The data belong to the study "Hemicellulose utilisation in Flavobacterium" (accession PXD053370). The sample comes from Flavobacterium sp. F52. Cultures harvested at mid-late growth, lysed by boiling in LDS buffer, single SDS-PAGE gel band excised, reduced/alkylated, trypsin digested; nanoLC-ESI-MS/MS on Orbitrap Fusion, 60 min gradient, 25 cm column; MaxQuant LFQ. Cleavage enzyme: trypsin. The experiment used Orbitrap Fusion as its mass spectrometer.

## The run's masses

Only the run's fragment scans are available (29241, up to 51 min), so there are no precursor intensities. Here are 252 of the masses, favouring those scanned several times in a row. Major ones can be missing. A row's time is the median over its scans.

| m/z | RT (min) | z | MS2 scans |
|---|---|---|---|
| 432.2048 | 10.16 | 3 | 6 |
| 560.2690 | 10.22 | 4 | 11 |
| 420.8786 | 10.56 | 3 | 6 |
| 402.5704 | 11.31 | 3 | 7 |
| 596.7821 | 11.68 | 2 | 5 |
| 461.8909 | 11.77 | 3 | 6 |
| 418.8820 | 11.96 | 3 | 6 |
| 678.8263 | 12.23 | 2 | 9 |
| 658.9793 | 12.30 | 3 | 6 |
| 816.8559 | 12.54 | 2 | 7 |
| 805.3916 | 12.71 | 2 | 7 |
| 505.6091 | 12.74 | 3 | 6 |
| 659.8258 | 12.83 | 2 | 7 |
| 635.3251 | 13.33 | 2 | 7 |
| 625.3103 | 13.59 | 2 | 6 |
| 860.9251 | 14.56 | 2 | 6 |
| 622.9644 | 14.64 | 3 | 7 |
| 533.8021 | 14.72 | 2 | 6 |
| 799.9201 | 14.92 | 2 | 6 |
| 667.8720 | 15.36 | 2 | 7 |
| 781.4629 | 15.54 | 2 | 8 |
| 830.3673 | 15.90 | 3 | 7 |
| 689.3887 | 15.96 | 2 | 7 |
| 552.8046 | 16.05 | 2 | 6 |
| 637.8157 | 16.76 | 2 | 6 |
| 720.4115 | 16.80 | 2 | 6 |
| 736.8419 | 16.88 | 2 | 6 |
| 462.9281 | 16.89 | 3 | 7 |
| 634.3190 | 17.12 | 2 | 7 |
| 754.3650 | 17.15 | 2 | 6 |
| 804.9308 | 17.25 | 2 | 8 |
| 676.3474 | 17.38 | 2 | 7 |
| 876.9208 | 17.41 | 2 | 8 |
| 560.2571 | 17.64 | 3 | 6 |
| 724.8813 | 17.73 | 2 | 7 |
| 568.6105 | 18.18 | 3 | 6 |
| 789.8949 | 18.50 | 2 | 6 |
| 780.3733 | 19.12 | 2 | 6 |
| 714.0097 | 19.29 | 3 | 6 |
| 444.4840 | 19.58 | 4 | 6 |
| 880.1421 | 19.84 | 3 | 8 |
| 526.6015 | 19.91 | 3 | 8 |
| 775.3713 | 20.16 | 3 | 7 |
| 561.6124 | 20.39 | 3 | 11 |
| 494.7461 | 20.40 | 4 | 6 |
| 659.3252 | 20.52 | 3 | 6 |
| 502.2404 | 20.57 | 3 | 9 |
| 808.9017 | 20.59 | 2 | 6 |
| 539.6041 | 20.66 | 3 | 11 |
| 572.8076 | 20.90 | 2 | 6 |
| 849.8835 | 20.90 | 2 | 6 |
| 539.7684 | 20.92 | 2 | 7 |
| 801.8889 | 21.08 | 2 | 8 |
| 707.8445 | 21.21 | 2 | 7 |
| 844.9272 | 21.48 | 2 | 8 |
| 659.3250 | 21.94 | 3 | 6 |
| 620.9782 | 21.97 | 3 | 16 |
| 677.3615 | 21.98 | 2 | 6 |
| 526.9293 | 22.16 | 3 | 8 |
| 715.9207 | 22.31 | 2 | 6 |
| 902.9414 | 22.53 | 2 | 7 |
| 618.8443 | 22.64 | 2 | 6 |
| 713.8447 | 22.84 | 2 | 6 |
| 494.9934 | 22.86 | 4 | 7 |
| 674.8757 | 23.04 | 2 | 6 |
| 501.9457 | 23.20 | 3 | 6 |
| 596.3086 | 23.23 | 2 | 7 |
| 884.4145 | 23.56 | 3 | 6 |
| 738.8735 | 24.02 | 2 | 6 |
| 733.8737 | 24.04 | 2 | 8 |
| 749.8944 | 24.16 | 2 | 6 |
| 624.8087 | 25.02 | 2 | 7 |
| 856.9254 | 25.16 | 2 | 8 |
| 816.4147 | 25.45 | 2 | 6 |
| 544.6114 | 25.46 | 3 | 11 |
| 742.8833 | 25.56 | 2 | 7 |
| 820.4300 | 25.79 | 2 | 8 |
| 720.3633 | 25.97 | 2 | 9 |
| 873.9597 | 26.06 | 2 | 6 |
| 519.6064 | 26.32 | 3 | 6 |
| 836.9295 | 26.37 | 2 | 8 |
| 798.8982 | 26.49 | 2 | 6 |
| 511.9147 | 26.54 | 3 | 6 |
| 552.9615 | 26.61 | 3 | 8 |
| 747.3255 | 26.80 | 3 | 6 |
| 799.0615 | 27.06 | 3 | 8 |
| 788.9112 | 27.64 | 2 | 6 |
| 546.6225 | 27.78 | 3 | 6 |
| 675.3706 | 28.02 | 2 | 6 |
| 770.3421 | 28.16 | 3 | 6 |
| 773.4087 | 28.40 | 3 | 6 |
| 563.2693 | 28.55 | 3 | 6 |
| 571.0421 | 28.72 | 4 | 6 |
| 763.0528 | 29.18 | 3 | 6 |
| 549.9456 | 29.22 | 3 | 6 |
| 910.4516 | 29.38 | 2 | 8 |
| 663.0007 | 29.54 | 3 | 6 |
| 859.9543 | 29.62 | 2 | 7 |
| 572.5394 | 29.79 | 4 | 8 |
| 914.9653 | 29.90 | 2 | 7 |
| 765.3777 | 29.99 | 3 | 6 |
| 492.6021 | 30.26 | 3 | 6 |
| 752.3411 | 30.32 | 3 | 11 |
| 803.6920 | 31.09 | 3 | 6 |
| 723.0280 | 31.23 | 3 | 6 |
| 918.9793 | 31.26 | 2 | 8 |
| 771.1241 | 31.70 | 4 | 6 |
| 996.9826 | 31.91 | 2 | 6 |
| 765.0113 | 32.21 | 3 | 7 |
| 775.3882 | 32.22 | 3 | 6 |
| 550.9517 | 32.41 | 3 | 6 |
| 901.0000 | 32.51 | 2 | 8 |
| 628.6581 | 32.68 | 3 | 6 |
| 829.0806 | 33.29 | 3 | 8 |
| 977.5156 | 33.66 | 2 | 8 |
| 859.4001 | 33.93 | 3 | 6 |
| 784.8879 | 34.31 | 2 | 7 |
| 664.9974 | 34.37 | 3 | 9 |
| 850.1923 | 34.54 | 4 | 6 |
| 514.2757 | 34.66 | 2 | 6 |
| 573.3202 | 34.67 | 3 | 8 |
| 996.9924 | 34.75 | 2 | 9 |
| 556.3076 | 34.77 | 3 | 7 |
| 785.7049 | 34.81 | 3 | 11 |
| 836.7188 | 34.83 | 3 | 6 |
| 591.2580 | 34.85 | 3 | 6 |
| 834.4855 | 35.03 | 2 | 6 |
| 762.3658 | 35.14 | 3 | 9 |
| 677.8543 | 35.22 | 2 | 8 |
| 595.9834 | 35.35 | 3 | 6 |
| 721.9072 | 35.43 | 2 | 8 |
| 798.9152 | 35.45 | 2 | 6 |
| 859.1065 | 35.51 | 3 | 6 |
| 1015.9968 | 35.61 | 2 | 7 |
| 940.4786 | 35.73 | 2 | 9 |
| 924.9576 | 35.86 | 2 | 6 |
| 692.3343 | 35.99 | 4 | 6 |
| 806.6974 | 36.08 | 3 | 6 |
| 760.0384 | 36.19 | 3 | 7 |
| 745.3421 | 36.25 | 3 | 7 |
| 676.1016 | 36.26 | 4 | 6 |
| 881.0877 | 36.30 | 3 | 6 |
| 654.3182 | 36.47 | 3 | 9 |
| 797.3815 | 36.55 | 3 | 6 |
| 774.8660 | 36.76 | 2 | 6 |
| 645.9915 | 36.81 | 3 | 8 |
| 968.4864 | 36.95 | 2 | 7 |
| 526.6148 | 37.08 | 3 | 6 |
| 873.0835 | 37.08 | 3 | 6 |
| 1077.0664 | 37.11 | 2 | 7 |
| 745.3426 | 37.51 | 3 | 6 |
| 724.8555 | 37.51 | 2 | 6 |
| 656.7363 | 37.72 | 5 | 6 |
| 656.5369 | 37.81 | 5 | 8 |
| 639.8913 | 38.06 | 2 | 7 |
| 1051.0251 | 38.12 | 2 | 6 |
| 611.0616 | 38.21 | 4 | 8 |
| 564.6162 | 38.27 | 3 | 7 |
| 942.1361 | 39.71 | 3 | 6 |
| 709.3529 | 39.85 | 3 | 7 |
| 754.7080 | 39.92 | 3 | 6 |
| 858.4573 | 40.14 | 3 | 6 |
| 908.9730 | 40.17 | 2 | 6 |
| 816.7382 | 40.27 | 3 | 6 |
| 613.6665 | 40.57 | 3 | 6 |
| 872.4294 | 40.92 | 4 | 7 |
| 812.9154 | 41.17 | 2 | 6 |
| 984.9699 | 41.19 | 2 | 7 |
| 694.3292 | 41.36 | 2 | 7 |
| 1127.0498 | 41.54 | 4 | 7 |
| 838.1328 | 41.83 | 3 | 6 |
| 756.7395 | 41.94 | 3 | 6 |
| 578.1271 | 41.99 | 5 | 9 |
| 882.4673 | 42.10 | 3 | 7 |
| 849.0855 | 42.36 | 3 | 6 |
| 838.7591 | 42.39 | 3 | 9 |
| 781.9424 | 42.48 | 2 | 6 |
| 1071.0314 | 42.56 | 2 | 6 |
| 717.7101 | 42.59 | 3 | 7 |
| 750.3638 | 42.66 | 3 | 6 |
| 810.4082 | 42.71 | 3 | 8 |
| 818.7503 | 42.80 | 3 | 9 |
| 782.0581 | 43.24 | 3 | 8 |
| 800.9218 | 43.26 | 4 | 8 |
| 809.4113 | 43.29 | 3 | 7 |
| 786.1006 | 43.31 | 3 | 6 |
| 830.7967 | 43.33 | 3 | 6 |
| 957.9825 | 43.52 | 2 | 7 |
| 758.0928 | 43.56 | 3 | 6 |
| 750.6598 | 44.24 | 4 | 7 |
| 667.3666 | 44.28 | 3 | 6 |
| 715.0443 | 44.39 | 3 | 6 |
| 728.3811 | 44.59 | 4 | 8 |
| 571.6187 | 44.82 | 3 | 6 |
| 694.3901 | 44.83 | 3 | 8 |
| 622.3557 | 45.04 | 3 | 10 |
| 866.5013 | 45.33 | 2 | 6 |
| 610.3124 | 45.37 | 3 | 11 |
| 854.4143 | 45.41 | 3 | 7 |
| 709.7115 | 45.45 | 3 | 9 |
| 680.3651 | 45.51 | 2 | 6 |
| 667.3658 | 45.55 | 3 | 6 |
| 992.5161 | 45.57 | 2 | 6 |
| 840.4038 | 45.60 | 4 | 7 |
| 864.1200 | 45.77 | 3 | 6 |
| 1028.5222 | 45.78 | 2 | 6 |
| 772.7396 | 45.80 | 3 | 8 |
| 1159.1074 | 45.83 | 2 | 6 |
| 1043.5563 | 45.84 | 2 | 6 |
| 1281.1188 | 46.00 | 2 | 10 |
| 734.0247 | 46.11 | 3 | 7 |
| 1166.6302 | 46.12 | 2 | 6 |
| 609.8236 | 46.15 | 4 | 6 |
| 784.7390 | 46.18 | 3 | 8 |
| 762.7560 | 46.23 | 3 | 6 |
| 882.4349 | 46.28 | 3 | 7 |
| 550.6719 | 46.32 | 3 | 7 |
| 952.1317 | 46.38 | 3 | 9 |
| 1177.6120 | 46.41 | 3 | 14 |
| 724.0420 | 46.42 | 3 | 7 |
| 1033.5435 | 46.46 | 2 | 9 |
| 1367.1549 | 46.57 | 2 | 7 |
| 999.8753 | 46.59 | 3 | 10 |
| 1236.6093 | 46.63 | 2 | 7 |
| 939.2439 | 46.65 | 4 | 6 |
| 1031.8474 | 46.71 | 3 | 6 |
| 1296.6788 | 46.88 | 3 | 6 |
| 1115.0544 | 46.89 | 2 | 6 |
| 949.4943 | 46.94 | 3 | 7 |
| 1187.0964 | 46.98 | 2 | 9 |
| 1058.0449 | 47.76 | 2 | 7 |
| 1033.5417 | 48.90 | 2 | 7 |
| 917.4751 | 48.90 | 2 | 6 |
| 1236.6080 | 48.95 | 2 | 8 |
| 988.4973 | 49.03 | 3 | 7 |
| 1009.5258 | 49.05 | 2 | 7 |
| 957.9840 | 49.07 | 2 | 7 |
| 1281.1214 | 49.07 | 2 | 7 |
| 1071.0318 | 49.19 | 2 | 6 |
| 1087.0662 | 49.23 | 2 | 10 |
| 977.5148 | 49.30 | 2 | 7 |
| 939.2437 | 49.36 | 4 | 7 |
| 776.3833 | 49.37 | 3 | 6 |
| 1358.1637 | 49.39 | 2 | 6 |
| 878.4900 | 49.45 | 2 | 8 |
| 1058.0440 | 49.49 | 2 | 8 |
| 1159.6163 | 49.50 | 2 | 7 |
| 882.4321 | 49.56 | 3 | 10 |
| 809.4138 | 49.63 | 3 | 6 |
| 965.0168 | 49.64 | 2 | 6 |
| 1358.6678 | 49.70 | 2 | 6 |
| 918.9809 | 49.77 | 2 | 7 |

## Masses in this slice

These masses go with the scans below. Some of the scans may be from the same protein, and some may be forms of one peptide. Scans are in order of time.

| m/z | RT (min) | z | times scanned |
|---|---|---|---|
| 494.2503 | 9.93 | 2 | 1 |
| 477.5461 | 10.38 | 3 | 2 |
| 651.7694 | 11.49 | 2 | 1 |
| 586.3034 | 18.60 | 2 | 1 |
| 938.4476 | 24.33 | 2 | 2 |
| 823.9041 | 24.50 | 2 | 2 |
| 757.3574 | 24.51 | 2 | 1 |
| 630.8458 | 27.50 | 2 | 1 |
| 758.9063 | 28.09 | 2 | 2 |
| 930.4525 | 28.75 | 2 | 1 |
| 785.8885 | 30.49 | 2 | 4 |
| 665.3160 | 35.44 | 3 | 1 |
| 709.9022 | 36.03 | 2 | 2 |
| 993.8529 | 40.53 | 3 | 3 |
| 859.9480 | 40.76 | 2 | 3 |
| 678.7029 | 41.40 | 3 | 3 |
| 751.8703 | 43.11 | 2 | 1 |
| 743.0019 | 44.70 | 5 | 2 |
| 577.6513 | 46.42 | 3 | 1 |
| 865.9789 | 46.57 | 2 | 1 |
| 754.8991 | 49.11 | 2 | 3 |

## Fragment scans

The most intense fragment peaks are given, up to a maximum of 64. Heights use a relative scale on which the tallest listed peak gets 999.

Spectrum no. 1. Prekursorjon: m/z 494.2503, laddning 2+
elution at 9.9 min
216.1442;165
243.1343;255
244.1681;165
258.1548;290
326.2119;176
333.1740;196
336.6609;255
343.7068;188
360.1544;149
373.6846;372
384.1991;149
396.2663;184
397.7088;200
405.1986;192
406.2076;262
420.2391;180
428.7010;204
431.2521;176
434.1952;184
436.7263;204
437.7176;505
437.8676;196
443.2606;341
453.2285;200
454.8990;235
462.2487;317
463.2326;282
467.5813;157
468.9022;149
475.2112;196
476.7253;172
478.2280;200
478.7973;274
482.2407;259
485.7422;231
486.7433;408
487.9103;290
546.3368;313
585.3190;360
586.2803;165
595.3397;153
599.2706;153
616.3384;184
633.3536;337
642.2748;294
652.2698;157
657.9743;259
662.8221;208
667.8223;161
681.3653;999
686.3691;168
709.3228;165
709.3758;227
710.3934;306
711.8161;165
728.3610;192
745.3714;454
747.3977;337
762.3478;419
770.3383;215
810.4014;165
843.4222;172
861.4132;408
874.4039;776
Best match: IEM(ox)HAGVSK
Confidence: probable, 90%
Matched peaks:
243.1343  b2
428.7010  y8-H2O++
443.2606  y5-H2O
462.2487  precursor-CH4SO++
463.2326  b4-CH4SO
485.7422  precursor-NH3++
681.3653  y7-CH4SO
745.3714  y7
874.4039  y8

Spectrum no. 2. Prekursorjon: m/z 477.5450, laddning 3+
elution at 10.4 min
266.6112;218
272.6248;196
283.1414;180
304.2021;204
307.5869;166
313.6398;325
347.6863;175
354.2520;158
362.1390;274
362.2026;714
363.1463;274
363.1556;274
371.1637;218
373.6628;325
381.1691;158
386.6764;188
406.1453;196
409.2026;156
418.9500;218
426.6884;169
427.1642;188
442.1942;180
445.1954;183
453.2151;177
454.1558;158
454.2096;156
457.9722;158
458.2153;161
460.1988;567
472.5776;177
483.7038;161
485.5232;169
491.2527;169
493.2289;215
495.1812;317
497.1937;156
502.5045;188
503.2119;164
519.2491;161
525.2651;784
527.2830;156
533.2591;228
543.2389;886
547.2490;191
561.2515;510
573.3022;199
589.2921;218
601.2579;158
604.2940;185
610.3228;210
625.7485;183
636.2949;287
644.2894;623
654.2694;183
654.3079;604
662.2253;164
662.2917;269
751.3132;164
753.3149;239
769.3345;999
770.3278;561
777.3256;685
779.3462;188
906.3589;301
Best match: KTDDTTDEYSQK
Confidence: confident, 99%
Matched peaks:
362.2026  y3
426.6884  y7-H2O++
442.1942  b4-H2O
460.1988  b4
525.2651  y4
533.2591  a5
543.2389  b5-H2O
561.2515  b5
636.2949  y5-H2O
644.2894  b6-H2O
654.3079  y5
662.2917  b6
769.3345  y6
777.3256  b7
906.3589  b8

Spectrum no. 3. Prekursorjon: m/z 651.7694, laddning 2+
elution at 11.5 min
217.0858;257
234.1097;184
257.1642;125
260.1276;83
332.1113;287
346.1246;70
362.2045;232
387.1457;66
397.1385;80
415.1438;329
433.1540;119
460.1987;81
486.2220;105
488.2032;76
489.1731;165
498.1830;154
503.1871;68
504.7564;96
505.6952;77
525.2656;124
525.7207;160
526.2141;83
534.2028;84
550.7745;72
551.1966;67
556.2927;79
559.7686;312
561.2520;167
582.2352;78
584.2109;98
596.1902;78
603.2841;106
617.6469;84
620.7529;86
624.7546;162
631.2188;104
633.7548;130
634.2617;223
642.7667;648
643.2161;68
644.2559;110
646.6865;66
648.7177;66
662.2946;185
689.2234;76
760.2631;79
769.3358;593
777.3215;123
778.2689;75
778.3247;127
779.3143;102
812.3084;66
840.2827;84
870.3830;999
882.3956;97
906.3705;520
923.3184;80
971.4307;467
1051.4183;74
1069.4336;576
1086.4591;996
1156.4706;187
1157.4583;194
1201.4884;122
Compared with scan 2, the neutral mass is about 128.09 Da lighter. The peaks in common include that scan's y3, y4 and y6. Shifted by that mass: scan 2's b4 to 332.1113 (b3 here), b5 to 433.1540 (b4 here), b6 to 534.2028 (b5 here), b8 to 778.2689 (b7 here).
Best match: TDDTTDEYSQK
Confidence: confident, 99%
Matched peaks:
217.0858  b2
332.1113  b3
346.1246  int TDE
362.2045  y3
415.1438  b4-H2O
433.1540  b4
486.2220  y8++
525.2656  y4
534.2028  b5
631.2188  b6-H2O
642.7667  precursor-H2O++
760.2631  b7-H2O
769.3358  y6
778.2689  b7
870.3830  y7
923.3184  b8-H2O
971.4307  y8
1069.4336  y9-NH3
1086.4591  y9
1201.4884  y10

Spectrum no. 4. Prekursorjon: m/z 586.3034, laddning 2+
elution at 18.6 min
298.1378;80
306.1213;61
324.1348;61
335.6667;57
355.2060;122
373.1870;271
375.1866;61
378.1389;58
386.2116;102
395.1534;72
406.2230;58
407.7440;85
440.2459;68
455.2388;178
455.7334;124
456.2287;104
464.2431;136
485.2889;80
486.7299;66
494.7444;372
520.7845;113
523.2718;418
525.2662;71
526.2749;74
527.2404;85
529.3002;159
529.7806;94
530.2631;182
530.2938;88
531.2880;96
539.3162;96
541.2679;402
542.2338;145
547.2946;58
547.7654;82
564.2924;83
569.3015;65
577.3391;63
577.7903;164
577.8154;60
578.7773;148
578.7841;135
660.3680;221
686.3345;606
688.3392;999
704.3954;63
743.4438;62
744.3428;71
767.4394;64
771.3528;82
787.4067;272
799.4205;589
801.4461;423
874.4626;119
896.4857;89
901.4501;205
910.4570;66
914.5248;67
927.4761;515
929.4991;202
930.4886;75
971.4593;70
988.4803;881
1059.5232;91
Best match: MIQIYHNPR
Confidence: confident, 99%
Matched peaks:
373.1870  b3
386.2116  y3
455.7334  y7-NH3++
464.2431  y7++
520.7845  y8++
523.2718  y4
577.7903  precursor-NH3++
686.3345  y5
799.4205  y6
910.4570  y7-NH3
927.4761  y7
Probable second peptide in the scan: AISNVFGEHAK (2+), giving y3 355.2060, y5 541.2679, y6 688.3392, y7 787.4067, y8 901.4501, y9 988.4803

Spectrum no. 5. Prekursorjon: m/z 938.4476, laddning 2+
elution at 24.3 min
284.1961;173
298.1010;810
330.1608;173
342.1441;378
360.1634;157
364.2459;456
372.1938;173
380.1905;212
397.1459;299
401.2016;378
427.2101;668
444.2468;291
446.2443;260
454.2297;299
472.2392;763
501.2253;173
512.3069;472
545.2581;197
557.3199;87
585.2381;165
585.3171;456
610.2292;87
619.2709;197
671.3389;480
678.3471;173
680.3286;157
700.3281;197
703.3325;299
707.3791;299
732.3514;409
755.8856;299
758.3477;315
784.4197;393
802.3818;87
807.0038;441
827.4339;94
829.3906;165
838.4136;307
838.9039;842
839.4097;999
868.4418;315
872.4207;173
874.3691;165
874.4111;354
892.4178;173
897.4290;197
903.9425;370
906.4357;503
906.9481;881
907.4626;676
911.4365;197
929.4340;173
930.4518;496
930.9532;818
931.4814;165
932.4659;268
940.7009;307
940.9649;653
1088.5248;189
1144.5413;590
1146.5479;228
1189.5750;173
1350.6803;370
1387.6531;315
Best match: AETGLLM(ox)GTEVATAAHC(cam)K
Confidence: probable, 90%
Matched peaks:
284.1961  int GLL
401.2016  int ETGL
444.2468  a5
454.2297  b5-H2O
472.2392  b5
585.3171  b6
732.3514  b7
758.3477  y7
829.3906  y16-H2O++
838.4136  y16++
839.4097  y8-H2O
872.4207  b9-H2O
929.4340  precursor-H2O++
1144.5413  y11
1189.5750  b12
1387.6531  y13-NH3

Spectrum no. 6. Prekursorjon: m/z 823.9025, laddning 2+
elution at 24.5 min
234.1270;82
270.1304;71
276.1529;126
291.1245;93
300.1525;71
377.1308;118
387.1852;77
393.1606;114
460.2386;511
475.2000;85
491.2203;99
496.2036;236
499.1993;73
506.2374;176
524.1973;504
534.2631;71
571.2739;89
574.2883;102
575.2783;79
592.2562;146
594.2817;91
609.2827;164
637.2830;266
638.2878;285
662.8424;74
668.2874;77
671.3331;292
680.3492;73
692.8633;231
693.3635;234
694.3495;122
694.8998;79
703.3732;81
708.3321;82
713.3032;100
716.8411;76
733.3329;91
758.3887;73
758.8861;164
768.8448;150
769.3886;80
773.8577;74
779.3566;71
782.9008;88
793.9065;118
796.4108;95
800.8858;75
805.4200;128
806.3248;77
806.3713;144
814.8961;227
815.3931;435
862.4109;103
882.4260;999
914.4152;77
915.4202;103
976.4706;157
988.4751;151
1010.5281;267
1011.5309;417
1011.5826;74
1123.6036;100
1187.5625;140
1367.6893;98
Best match: MMNFIKPNPNPSEK
Confidence: confident, 99%
Matched peaks:
276.1529  y2
377.1308  b3
393.1606  int MNF
460.2386  y4
496.2036  a4
506.2374  int MNFI
524.1973  b4
574.2883  y5
594.2817  b10++
609.2827  a5
637.2830  b5
671.3331  y6
692.8633  y12++
693.3635  y12++ isotope
758.3887  y13++
814.8961  precursor-H2O++
815.3931  precursor-NH3++
882.4260  y8
976.4706  b8
1010.5281  y9
1123.6036  y10
1187.5625  b10
1367.6893  y12-NH3

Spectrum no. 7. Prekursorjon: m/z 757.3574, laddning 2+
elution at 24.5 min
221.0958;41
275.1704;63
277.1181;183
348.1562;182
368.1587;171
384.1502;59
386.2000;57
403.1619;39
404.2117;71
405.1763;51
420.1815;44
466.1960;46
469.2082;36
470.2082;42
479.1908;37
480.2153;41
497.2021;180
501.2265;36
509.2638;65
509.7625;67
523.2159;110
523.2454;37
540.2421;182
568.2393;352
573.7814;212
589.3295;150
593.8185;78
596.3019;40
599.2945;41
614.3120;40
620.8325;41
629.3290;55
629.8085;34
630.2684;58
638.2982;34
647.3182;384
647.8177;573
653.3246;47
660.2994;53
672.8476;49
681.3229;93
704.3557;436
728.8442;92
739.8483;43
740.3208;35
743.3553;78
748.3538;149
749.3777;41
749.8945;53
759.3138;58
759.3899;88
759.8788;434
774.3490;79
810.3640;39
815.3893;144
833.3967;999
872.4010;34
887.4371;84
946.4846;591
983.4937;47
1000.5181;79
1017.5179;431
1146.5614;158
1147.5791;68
Best match: GYFEAIEDGKEAGK
Confidence: confident, 99%
Matched peaks:
275.1704  y3
277.1181  int FE
348.1562  int FEA
368.1587  b3
386.2000  y4-H2O
404.2117  y4
469.2082  a4
479.1908  b4-H2O
497.2021  b4
509.2638  y10++
509.7625  y10++ isotope
540.2421  a5
568.2393  b5
573.7814  y11++
589.3295  y6
647.3182  y12++
647.8177  y12++ isotope
653.3246  a6
681.3229  b6
704.3557  y7
728.8442  y13++
748.3538  precursor-H2O++
810.3640  b7
815.3893  y8-H2O
833.3967  y8
946.4846  y9
1017.5179  y10
1146.5614  y11

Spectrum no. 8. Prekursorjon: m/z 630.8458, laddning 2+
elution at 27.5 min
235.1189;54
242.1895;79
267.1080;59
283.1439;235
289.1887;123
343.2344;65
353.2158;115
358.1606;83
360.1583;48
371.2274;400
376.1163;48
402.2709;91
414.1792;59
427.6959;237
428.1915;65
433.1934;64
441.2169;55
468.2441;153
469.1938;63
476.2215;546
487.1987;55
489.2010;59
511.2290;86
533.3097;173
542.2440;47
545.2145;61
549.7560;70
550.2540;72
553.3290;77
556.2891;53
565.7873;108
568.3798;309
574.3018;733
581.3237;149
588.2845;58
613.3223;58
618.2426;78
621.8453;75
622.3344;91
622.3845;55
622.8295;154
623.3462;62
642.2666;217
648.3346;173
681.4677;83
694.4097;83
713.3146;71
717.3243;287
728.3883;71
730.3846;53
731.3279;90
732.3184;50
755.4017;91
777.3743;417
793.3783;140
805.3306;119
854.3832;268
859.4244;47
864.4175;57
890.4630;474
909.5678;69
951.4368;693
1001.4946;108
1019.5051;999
Best match: LKELEDMIAAK
Confidence: confident, 99%
Matched peaks:
242.1895  b2
289.1887  y3
343.2344  a3
353.2158  b3-H2O
358.1606  int LED
360.1583  int DMI
371.2274  b3
376.1163  int EDM
402.2709  y4
487.1987  int ELED
489.2010  int LEDM
533.3097  y5
565.7873  y10-NH3++
574.3018  y10++
621.8453  precursor-H2O++
622.3344  precursor-NH3++
648.3346  y6
728.3883  b6
777.3743  y7
859.4244  b7
890.4630  y8
1001.4946  y9-H2O
1019.5051  y9
Probable second peptide in the scan: YFPHEFMYK (2+), giving y3 441.2169, y4 588.2845, y5 717.3243, y6 854.3832, y7 951.4368

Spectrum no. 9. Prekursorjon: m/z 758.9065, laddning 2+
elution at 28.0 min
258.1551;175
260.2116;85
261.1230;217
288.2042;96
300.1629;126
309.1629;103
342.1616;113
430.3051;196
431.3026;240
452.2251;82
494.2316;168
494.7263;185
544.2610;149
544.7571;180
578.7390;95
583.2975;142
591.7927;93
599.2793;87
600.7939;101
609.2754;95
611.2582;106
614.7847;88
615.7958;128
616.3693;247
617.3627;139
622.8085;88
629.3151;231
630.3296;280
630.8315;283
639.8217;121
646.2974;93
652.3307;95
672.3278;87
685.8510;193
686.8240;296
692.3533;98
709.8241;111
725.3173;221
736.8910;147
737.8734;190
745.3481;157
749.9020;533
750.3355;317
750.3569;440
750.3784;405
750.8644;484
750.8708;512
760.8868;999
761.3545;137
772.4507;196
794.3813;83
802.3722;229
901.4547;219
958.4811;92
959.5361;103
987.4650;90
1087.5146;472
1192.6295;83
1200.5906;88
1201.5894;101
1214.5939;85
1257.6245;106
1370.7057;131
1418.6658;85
Best match: TRPGGFEGVGEIGLK
Confidence: confident, 99%
Matched peaks:
258.1551  b2
430.3051  y4
452.2251  b5-NH3
544.2610  b11++
591.7927  b12-H2O++
600.7939  b12++
616.3693  y6
629.3151  b13++
630.3296  y13++
630.8315  y13++ isotope
685.8510  b14++
745.3481  b7
749.9020  precursor-H2O++
772.4507  y8
802.3722  b8
901.4547  b9
958.4811  b10
1087.5146  b11
1200.5906  b12
1201.5894  b12 isotope
1257.6245  b13
1370.7057  b14

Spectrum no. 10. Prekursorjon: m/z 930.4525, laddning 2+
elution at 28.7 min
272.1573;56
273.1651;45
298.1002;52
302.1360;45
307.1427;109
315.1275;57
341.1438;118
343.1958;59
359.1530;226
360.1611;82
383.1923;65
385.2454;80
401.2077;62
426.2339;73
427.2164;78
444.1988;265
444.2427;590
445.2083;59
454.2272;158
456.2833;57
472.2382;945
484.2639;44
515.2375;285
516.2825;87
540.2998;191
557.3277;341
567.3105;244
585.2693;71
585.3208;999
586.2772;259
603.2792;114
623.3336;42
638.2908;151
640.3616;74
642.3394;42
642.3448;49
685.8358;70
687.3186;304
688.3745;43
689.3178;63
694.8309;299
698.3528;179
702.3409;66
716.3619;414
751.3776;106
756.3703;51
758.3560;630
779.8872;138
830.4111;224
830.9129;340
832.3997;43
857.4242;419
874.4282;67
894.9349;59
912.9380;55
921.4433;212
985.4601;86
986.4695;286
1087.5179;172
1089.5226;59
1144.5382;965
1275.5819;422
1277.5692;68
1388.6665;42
Against scan 5, this peptide measures about 15.99 Da lighter. Recurring here: scan 5's b5, b6, y7 and y11. Moved by the same mass, divided by the ion's charge: scan 5's b7 to 716.3619, y16++ to 830.4111.
Best match: AETGLLMGTEVATAAHC(cam)K
Confidence: confident, 99%
Matched peaks:
272.1573  int TGL
302.1360  b3
307.1427  y2
341.1438  b4-H2O
343.1958  int VATA
359.1530  b4
385.2454  int TGLL
444.1988  y3
444.2427  a5
454.2272  b5-H2O
472.2382  b5
515.2375  y4
557.3277  a6
567.3105  b6-H2O
585.3208  b6
586.2772  y5
638.2908  y12++
685.8358  y13-H2O++
687.3186  y6
694.8309  y13++
698.3528  b7-H2O
716.3619  b7
751.3776  y14++
758.3560  y7
779.8872  y15++
830.4111  y16++
830.9129  y16++ isotope
857.4242  y8
874.4282  b9
894.9349  y17++
921.4433  precursor-H2O++
985.4601  b10-H2O
986.4695  y9
1087.5179  y10
1144.5382  y11
1275.5819  y12
1388.6665  y13

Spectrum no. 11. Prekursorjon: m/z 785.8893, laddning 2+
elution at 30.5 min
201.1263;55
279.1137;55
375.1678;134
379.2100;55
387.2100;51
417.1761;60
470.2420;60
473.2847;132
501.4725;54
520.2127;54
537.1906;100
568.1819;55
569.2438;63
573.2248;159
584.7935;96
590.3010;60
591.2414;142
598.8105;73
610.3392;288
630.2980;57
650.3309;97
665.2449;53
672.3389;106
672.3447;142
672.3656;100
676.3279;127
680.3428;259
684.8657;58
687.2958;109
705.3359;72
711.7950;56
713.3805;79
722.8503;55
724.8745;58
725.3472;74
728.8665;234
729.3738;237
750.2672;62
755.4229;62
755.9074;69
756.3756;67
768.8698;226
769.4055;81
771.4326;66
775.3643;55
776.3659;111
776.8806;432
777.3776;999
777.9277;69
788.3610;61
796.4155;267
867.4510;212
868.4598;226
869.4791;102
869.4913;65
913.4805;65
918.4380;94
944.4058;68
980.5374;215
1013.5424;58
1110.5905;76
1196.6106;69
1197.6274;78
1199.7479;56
Best match: NPYSEIAWHQLGR
Confidence: confident, 99%
Matched peaks:
375.1678  b3
379.2100  int HQL
473.2847  y4
573.2248  b5-H2O
590.3010  y10-NH3++
591.2414  b5
598.8105  y10++
610.3392  y5
680.3428  y11++
687.2958  b6-NH3
728.8665  y12++
729.3738  y12++ isotope
775.3643  b7
776.8806  precursor-H2O++
777.3776  precursor-NH3++
796.4155  y6
867.4510  y7
868.4598  y7 isotope
944.4058  b8-NH3
980.5374  y8
1196.6106  y10

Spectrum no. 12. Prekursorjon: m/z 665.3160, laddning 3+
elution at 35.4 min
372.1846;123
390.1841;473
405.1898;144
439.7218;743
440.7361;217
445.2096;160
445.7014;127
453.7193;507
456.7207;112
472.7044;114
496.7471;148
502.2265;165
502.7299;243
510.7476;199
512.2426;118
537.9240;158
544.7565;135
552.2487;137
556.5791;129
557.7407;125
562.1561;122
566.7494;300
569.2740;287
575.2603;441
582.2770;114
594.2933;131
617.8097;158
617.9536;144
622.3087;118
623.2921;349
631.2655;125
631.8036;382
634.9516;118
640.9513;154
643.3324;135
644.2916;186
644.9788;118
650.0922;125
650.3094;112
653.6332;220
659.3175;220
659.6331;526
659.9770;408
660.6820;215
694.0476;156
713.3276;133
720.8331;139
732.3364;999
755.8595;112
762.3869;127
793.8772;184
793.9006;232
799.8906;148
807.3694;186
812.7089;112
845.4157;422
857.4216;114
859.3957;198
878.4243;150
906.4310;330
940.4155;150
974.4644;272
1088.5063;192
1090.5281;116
Best match: ERKDDYVNELYQYMK
Confidence: confident, 99%
Matched peaks:
445.2096  b7-NH3++
453.7193  b7++
502.2265  b8-NH3++
512.2426  b4-NH3
544.7565  y8++
552.2487  y4-NH3
566.7494  b9-NH3++
569.2740  y4
575.2603  b9++
594.2933  y9++
623.2921  b10-NH3++
631.8036  b10++
659.3175  precursor-H2O+++
659.6331  precursor-NH3+++
713.3276  b11++
732.3364  y5
807.3694  b6
845.4157  y6
906.4310  b7
974.4644  y7
1088.5063  y8

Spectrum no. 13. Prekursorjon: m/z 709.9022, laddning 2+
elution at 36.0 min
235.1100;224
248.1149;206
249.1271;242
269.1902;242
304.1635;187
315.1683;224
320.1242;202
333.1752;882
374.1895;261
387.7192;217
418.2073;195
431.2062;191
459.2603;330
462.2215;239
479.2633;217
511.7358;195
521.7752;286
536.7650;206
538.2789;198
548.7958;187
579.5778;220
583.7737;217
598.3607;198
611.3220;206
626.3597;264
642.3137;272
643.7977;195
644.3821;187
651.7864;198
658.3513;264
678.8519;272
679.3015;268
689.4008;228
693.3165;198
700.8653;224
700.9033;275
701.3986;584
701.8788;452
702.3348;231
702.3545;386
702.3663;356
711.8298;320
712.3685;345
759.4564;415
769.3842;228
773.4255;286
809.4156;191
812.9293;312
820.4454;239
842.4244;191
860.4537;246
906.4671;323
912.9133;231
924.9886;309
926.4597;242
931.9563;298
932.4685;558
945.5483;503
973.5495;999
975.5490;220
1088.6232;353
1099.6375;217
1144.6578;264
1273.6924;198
Best match: RLEQVFSLIGEK
Confidence: probable, 90%
Matched peaks:
315.1683  y3-H2O
333.1752  y3
598.3607  a5
626.3597  b5
773.4255  b6
860.4537  b7
945.5483  a8
973.5495  b8

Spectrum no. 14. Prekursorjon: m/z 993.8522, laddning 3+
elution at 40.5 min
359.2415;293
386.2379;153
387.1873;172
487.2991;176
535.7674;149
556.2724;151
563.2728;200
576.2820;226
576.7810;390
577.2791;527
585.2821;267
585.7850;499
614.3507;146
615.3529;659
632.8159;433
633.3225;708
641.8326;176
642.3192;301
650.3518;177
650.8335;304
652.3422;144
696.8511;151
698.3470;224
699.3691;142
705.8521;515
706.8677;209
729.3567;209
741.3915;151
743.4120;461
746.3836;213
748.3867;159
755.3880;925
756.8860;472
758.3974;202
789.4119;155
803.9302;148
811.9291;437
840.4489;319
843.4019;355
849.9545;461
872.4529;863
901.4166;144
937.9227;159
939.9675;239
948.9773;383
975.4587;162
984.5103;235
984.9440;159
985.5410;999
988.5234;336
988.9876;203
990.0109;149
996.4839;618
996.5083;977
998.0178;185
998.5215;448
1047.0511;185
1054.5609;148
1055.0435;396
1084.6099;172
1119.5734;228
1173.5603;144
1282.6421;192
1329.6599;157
Best match: SGLKPMDNPQTIQVIGSEVIEQQQAIR
Confidence: confident, 99%
Matched peaks:
359.2415  y3
386.2379  b4
387.1873  int IGSE
487.2991  y4
576.2820  b11-H2O++
585.2821  b11++
615.3529  y5
632.8159  b12-H2O++
641.8326  b12++
696.8511  b13-H2O++
705.8521  b13++
729.3567  b7
743.4120  y6
746.3836  b14-H2O++
755.3880  b14++
811.9291  b15++
840.4489  b16++
843.4019  b8
872.4529  y7
939.9675  b18-NH3++
985.5410  y8
998.0178  b19++
1054.5609  b20++
1084.6099  y9
1282.6421  b12

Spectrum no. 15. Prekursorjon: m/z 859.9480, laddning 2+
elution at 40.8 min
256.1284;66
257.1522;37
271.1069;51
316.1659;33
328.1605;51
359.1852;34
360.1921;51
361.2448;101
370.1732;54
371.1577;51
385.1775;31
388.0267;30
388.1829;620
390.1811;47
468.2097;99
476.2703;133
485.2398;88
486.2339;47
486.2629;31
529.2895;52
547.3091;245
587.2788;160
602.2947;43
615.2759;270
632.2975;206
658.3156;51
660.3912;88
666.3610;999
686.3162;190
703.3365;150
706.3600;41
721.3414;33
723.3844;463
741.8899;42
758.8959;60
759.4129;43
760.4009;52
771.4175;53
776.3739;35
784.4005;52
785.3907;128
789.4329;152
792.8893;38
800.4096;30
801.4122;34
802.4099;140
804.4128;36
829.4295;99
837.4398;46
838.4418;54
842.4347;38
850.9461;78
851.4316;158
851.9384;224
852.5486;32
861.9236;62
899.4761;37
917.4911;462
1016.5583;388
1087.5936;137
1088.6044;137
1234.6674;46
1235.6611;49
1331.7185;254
Best match: TTANPFAVQEIADTLK
Confidence: confident, 99%
Matched peaks:
256.1284  b3-H2O
316.1659  int PFA
361.2448  y3
370.1732  b4-H2O
371.1577  b4-NH3
388.1829  b4
468.2097  b5-NH3
476.2703  y4
485.2398  b5
529.2895  y5-H2O
547.3091  y5
615.2759  b6-NH3
632.2975  b6
660.3912  y6
666.3610  y12++
686.3162  b7-NH3
703.3365  b7
723.3844  y13++
758.8959  y14++
771.4175  y7-H2O
784.4005  b8-H2O
785.3907  b8-NH3
789.4329  y7
800.4096  y15-H2O++
802.4099  b8
850.9461  precursor-H2O++
851.4316  precursor-NH3++
851.9384  precursor-NH3++ isotope
899.4761  y8-H2O
917.4911  y8
1016.5583  y9
1087.5936  y10
1088.6044  y10 isotope
1234.6674  y11
1235.6611  y11 isotope
1331.7185  y12

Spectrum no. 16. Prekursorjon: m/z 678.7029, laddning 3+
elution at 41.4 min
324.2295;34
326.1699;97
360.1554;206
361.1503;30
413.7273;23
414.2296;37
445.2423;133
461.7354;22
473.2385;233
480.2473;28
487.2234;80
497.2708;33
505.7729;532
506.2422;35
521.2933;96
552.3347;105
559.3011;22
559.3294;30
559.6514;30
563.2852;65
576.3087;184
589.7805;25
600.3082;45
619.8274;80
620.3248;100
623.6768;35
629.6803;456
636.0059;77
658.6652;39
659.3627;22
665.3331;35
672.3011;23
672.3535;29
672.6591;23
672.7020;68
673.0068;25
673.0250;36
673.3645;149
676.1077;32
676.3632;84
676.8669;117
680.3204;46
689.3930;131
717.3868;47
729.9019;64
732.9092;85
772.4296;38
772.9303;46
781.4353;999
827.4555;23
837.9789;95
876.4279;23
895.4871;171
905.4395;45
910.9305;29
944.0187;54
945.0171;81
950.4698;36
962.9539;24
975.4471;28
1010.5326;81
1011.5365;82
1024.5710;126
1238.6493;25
Best match: FPDLPLIIDPSHITGDRK
Confidence: confident, 99%
Matched peaks:
324.2295  int LPL
326.1699  int PDL
360.1554  b3
413.7273  y7++
445.2423  a4
473.2385  b4
505.7729  y9++
552.3347  int PLIID
563.2852  y10++
576.3087  y5
619.8274  y11++
620.3248  y11++ isotope
629.6803  y17+++
672.7020  precursor-H2O+++
673.0250  precursor-NH3+++
673.3645  b12++
676.3632  y12++
676.8669  y12++ isotope
689.3930  y6
729.9019  b13++
732.9092  y13++
772.4296  y14-H2O++
772.9303  y14-NH3++
781.4353  y14++
837.9789  y15++
895.4871  y16++
944.0187  y17++
1010.5326  y9
1011.5365  y9 isotope
1024.5710  b9
1238.6493  y11

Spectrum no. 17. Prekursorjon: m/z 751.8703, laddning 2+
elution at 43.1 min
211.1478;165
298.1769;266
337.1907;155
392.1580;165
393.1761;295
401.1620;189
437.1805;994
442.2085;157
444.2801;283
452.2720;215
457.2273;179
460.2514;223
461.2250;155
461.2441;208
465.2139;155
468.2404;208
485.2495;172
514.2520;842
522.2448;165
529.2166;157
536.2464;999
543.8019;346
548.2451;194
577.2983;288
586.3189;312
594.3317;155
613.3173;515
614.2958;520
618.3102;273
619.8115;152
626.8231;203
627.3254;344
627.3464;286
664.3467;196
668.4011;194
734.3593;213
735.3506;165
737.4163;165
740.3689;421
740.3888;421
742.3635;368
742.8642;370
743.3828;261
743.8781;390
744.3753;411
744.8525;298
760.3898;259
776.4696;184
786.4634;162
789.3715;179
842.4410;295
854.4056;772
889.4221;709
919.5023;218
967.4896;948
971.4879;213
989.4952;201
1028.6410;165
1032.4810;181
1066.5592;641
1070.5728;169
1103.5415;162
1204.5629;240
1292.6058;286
Best match: SYWVINYLDMAK
Confidence: confident, 99%
Matched peaks:
437.1805  b3
536.2464  b4
577.2983  y5
618.3102  y10-NH3++
626.8231  y10++
740.3689  y6
742.8642  precursor-H2O++
854.4056  y7
967.4896  y8
1066.5592  y9

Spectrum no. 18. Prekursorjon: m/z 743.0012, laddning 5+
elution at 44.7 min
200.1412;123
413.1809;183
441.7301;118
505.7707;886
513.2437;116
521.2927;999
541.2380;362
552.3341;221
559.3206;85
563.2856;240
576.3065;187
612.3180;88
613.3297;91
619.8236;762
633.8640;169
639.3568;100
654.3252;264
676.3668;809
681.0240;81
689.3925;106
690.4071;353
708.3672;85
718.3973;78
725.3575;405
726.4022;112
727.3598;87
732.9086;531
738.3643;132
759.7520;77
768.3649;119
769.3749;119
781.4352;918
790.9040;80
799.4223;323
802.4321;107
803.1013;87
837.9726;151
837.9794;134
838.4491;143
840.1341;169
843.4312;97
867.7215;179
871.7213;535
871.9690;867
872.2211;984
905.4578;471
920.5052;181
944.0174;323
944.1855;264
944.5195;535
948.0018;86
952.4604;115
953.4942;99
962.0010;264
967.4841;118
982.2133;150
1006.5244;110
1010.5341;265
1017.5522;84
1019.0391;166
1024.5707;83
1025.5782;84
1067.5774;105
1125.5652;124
Against scan 16, the neutral mass is about 1676.88 Da heavier. Shared peaks include scan 16's y9++, y10++, y11++, y12++, y13++, y14++, y15++ and y17++.
Best match: NIPEWQIAIELQNKFPDLPLIIDPSHITGDRK
Confidence: probable, 90%
Matched peaks:
200.1412  a2
413.1809  int PEW
505.7707  y9++
521.2927  y14+++
541.2380  int PEWQ
552.3341  int PLIID
563.2856  y10++
576.3065  y5
619.8236  y11++
654.3252  int PEWQI
676.3668  y12++
689.3925  y6
725.3575  int PEWQIA
732.9086  y13++
768.3649  b6
769.3749  b6 isotope
781.4352  y14++
837.9794  y15++
920.5052  y24+++
944.0174  y17++
944.1855  y25+++
944.5195  y25+++ isotope
1010.5341  y9
1017.5522  y18++
1024.5707  y27+++
1125.5652  y10

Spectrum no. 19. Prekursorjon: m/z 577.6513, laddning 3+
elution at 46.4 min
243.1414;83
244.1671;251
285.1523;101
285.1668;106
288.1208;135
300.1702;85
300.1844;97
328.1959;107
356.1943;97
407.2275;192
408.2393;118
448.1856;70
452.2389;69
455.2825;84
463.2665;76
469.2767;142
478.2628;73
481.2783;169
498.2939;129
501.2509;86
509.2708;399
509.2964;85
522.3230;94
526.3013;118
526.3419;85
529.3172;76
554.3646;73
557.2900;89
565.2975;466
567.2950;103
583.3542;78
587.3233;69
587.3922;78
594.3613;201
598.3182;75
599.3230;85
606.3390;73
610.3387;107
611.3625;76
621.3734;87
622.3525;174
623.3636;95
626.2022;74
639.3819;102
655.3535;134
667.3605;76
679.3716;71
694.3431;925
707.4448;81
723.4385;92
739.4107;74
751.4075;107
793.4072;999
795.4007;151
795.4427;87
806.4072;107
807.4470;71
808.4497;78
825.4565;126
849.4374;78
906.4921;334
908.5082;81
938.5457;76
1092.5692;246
Best match: GLAGNLLWLVESAYPK
Confidence: confident, 99%
Matched peaks:
244.1671  y2
288.1208  int ESA
300.1702  int LW
356.1943  int LAGN
407.2275  y3
478.2628  y4
509.2708  b6-NH3
526.3013  b6
526.3419  int LLWL
565.2975  y5
621.3734  b7-H2O
622.3525  b7-NH3
639.3819  b7
694.3431  y6
793.4072  y7
807.4470  b8-H2O
825.4565  b8
906.4921  y8
938.5457  b9
1092.5692  y9

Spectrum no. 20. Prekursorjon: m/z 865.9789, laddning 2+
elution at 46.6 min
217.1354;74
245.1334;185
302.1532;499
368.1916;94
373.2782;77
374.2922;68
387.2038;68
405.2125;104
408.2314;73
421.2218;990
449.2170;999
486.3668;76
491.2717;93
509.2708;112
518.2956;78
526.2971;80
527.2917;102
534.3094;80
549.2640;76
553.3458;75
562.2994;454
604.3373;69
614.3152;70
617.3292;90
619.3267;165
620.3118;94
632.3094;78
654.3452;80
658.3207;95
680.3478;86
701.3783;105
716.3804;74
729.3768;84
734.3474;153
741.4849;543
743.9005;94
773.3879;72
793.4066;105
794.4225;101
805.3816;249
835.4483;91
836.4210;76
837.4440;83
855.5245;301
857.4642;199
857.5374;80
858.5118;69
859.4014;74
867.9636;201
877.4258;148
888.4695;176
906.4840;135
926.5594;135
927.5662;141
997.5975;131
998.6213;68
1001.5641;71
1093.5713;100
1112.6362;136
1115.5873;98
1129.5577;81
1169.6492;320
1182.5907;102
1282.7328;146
Same neutral mass as scan 19, in a different charge state and at about the same time. Recurring here: scan 19's b6, y7 and y8.
Best match: GLAGNLLWLVESAYPK
Confidence: possible, 60%
Other candidates: another sequence or form [possible, 40%]
Matched peaks:
509.2708  b6-NH3
526.2971  b6
793.4066  y7
857.4642  precursor-NH3++
888.4695  y8-H2O
906.4840  y8

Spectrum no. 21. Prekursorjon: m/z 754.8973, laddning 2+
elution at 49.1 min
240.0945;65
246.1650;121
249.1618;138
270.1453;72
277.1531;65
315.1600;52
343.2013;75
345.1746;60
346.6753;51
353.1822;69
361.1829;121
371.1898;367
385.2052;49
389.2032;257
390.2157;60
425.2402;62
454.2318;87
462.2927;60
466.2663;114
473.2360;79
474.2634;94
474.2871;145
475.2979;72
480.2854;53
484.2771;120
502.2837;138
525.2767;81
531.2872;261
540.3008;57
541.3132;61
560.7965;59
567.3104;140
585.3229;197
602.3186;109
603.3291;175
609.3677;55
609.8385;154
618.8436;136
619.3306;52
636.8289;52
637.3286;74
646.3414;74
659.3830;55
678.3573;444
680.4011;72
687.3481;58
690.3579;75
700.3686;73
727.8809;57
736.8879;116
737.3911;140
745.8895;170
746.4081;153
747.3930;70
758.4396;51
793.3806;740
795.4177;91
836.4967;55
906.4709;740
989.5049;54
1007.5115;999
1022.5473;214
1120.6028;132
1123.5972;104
Best match: LSSTLTLDFGIDAR
Confidence: confident, 99%
Matched peaks:
270.1453  b3-H2O
361.1829  y3
371.1898  b4-H2O
389.2032  b4
474.2634  y4
474.2871  a5
484.2771  b5-H2O
502.2837  b5
531.2872  y5
560.7965  y10++
585.3229  b6-H2O
602.3186  y11-H2O++
603.3291  b6
646.3414  y12-NH3++
678.3573  y6
745.8895  precursor-H2O++
793.3806  y7
906.4709  y8
989.5049  y9-H2O
1007.5115  y9
1120.6028  y10

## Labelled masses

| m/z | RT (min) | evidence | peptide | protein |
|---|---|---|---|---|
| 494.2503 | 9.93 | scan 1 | IEM(ox)HAGVSK | - |
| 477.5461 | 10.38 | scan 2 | KTDDTTDEYSQK | aroF |
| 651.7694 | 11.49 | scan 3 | TDDTTDEYSQK | aroF |
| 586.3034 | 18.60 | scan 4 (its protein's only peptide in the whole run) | MIQIYHNPR | Arsenate reductase (A0AAC9D0V3) (rests on one peptide) |
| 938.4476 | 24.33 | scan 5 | AETGLLM(ox)GTEVATAAHC(cam)K | aroF |
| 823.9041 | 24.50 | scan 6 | MMNFIKPNPNPSEK | - |
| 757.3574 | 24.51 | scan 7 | GYFEAIEDGKEAGK | - |
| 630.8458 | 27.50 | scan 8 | LKELEDMIAAK | OmpA/MotB domain-containing protein (A0A444VX17) |
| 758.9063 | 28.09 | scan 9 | TRPGGFEGVGEIGLK | aroF |
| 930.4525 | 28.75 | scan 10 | AETGLLMGTEVATAAHC(cam)K | aroF |
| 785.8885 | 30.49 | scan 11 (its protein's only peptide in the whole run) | NPYSEIAWHQLGR | Tetratricopeptide repeat protein (A0AA94F2J8) (rests on one peptide) |
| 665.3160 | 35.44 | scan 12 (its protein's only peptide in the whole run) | ERKDDYVNELYQYMK | tRNA--hydroxylase (A0A444VZZ5) (rests on one peptide) |
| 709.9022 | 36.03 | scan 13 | RLEQVFSLIGEK | - |
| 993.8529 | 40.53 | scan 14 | SGLKPMDNPQTIQVIGSEVIEQQQAIR | - |
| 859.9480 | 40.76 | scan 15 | TTANPFAVQEIADTLK | aroF |
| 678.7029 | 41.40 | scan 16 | FPDLPLIIDPSHITGDRK | aroF |
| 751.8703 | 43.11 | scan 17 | SYWVINYLDMAK | - |
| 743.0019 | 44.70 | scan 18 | NIPEWQIAIELQNKFPDLPLIIDPSHITGDRK | aroF |
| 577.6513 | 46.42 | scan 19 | GLAGNLLWLVESAYPK | - |
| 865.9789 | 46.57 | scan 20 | GLAGNLLWLVESAYPK (uncertain) | - |
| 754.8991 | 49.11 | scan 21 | LSSTLTLDFGIDAR | - |

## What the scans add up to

- Scans 2, 3, 5, 9, 10, 15, 16 and 18: 7 peptides of chorismate mutase (aroF, A0AAC9D037, Flavobacterium anhuiense). These scans cover residues 58-72, 79-96, 112-127, 178-209 and 261-272 of its 360 residues.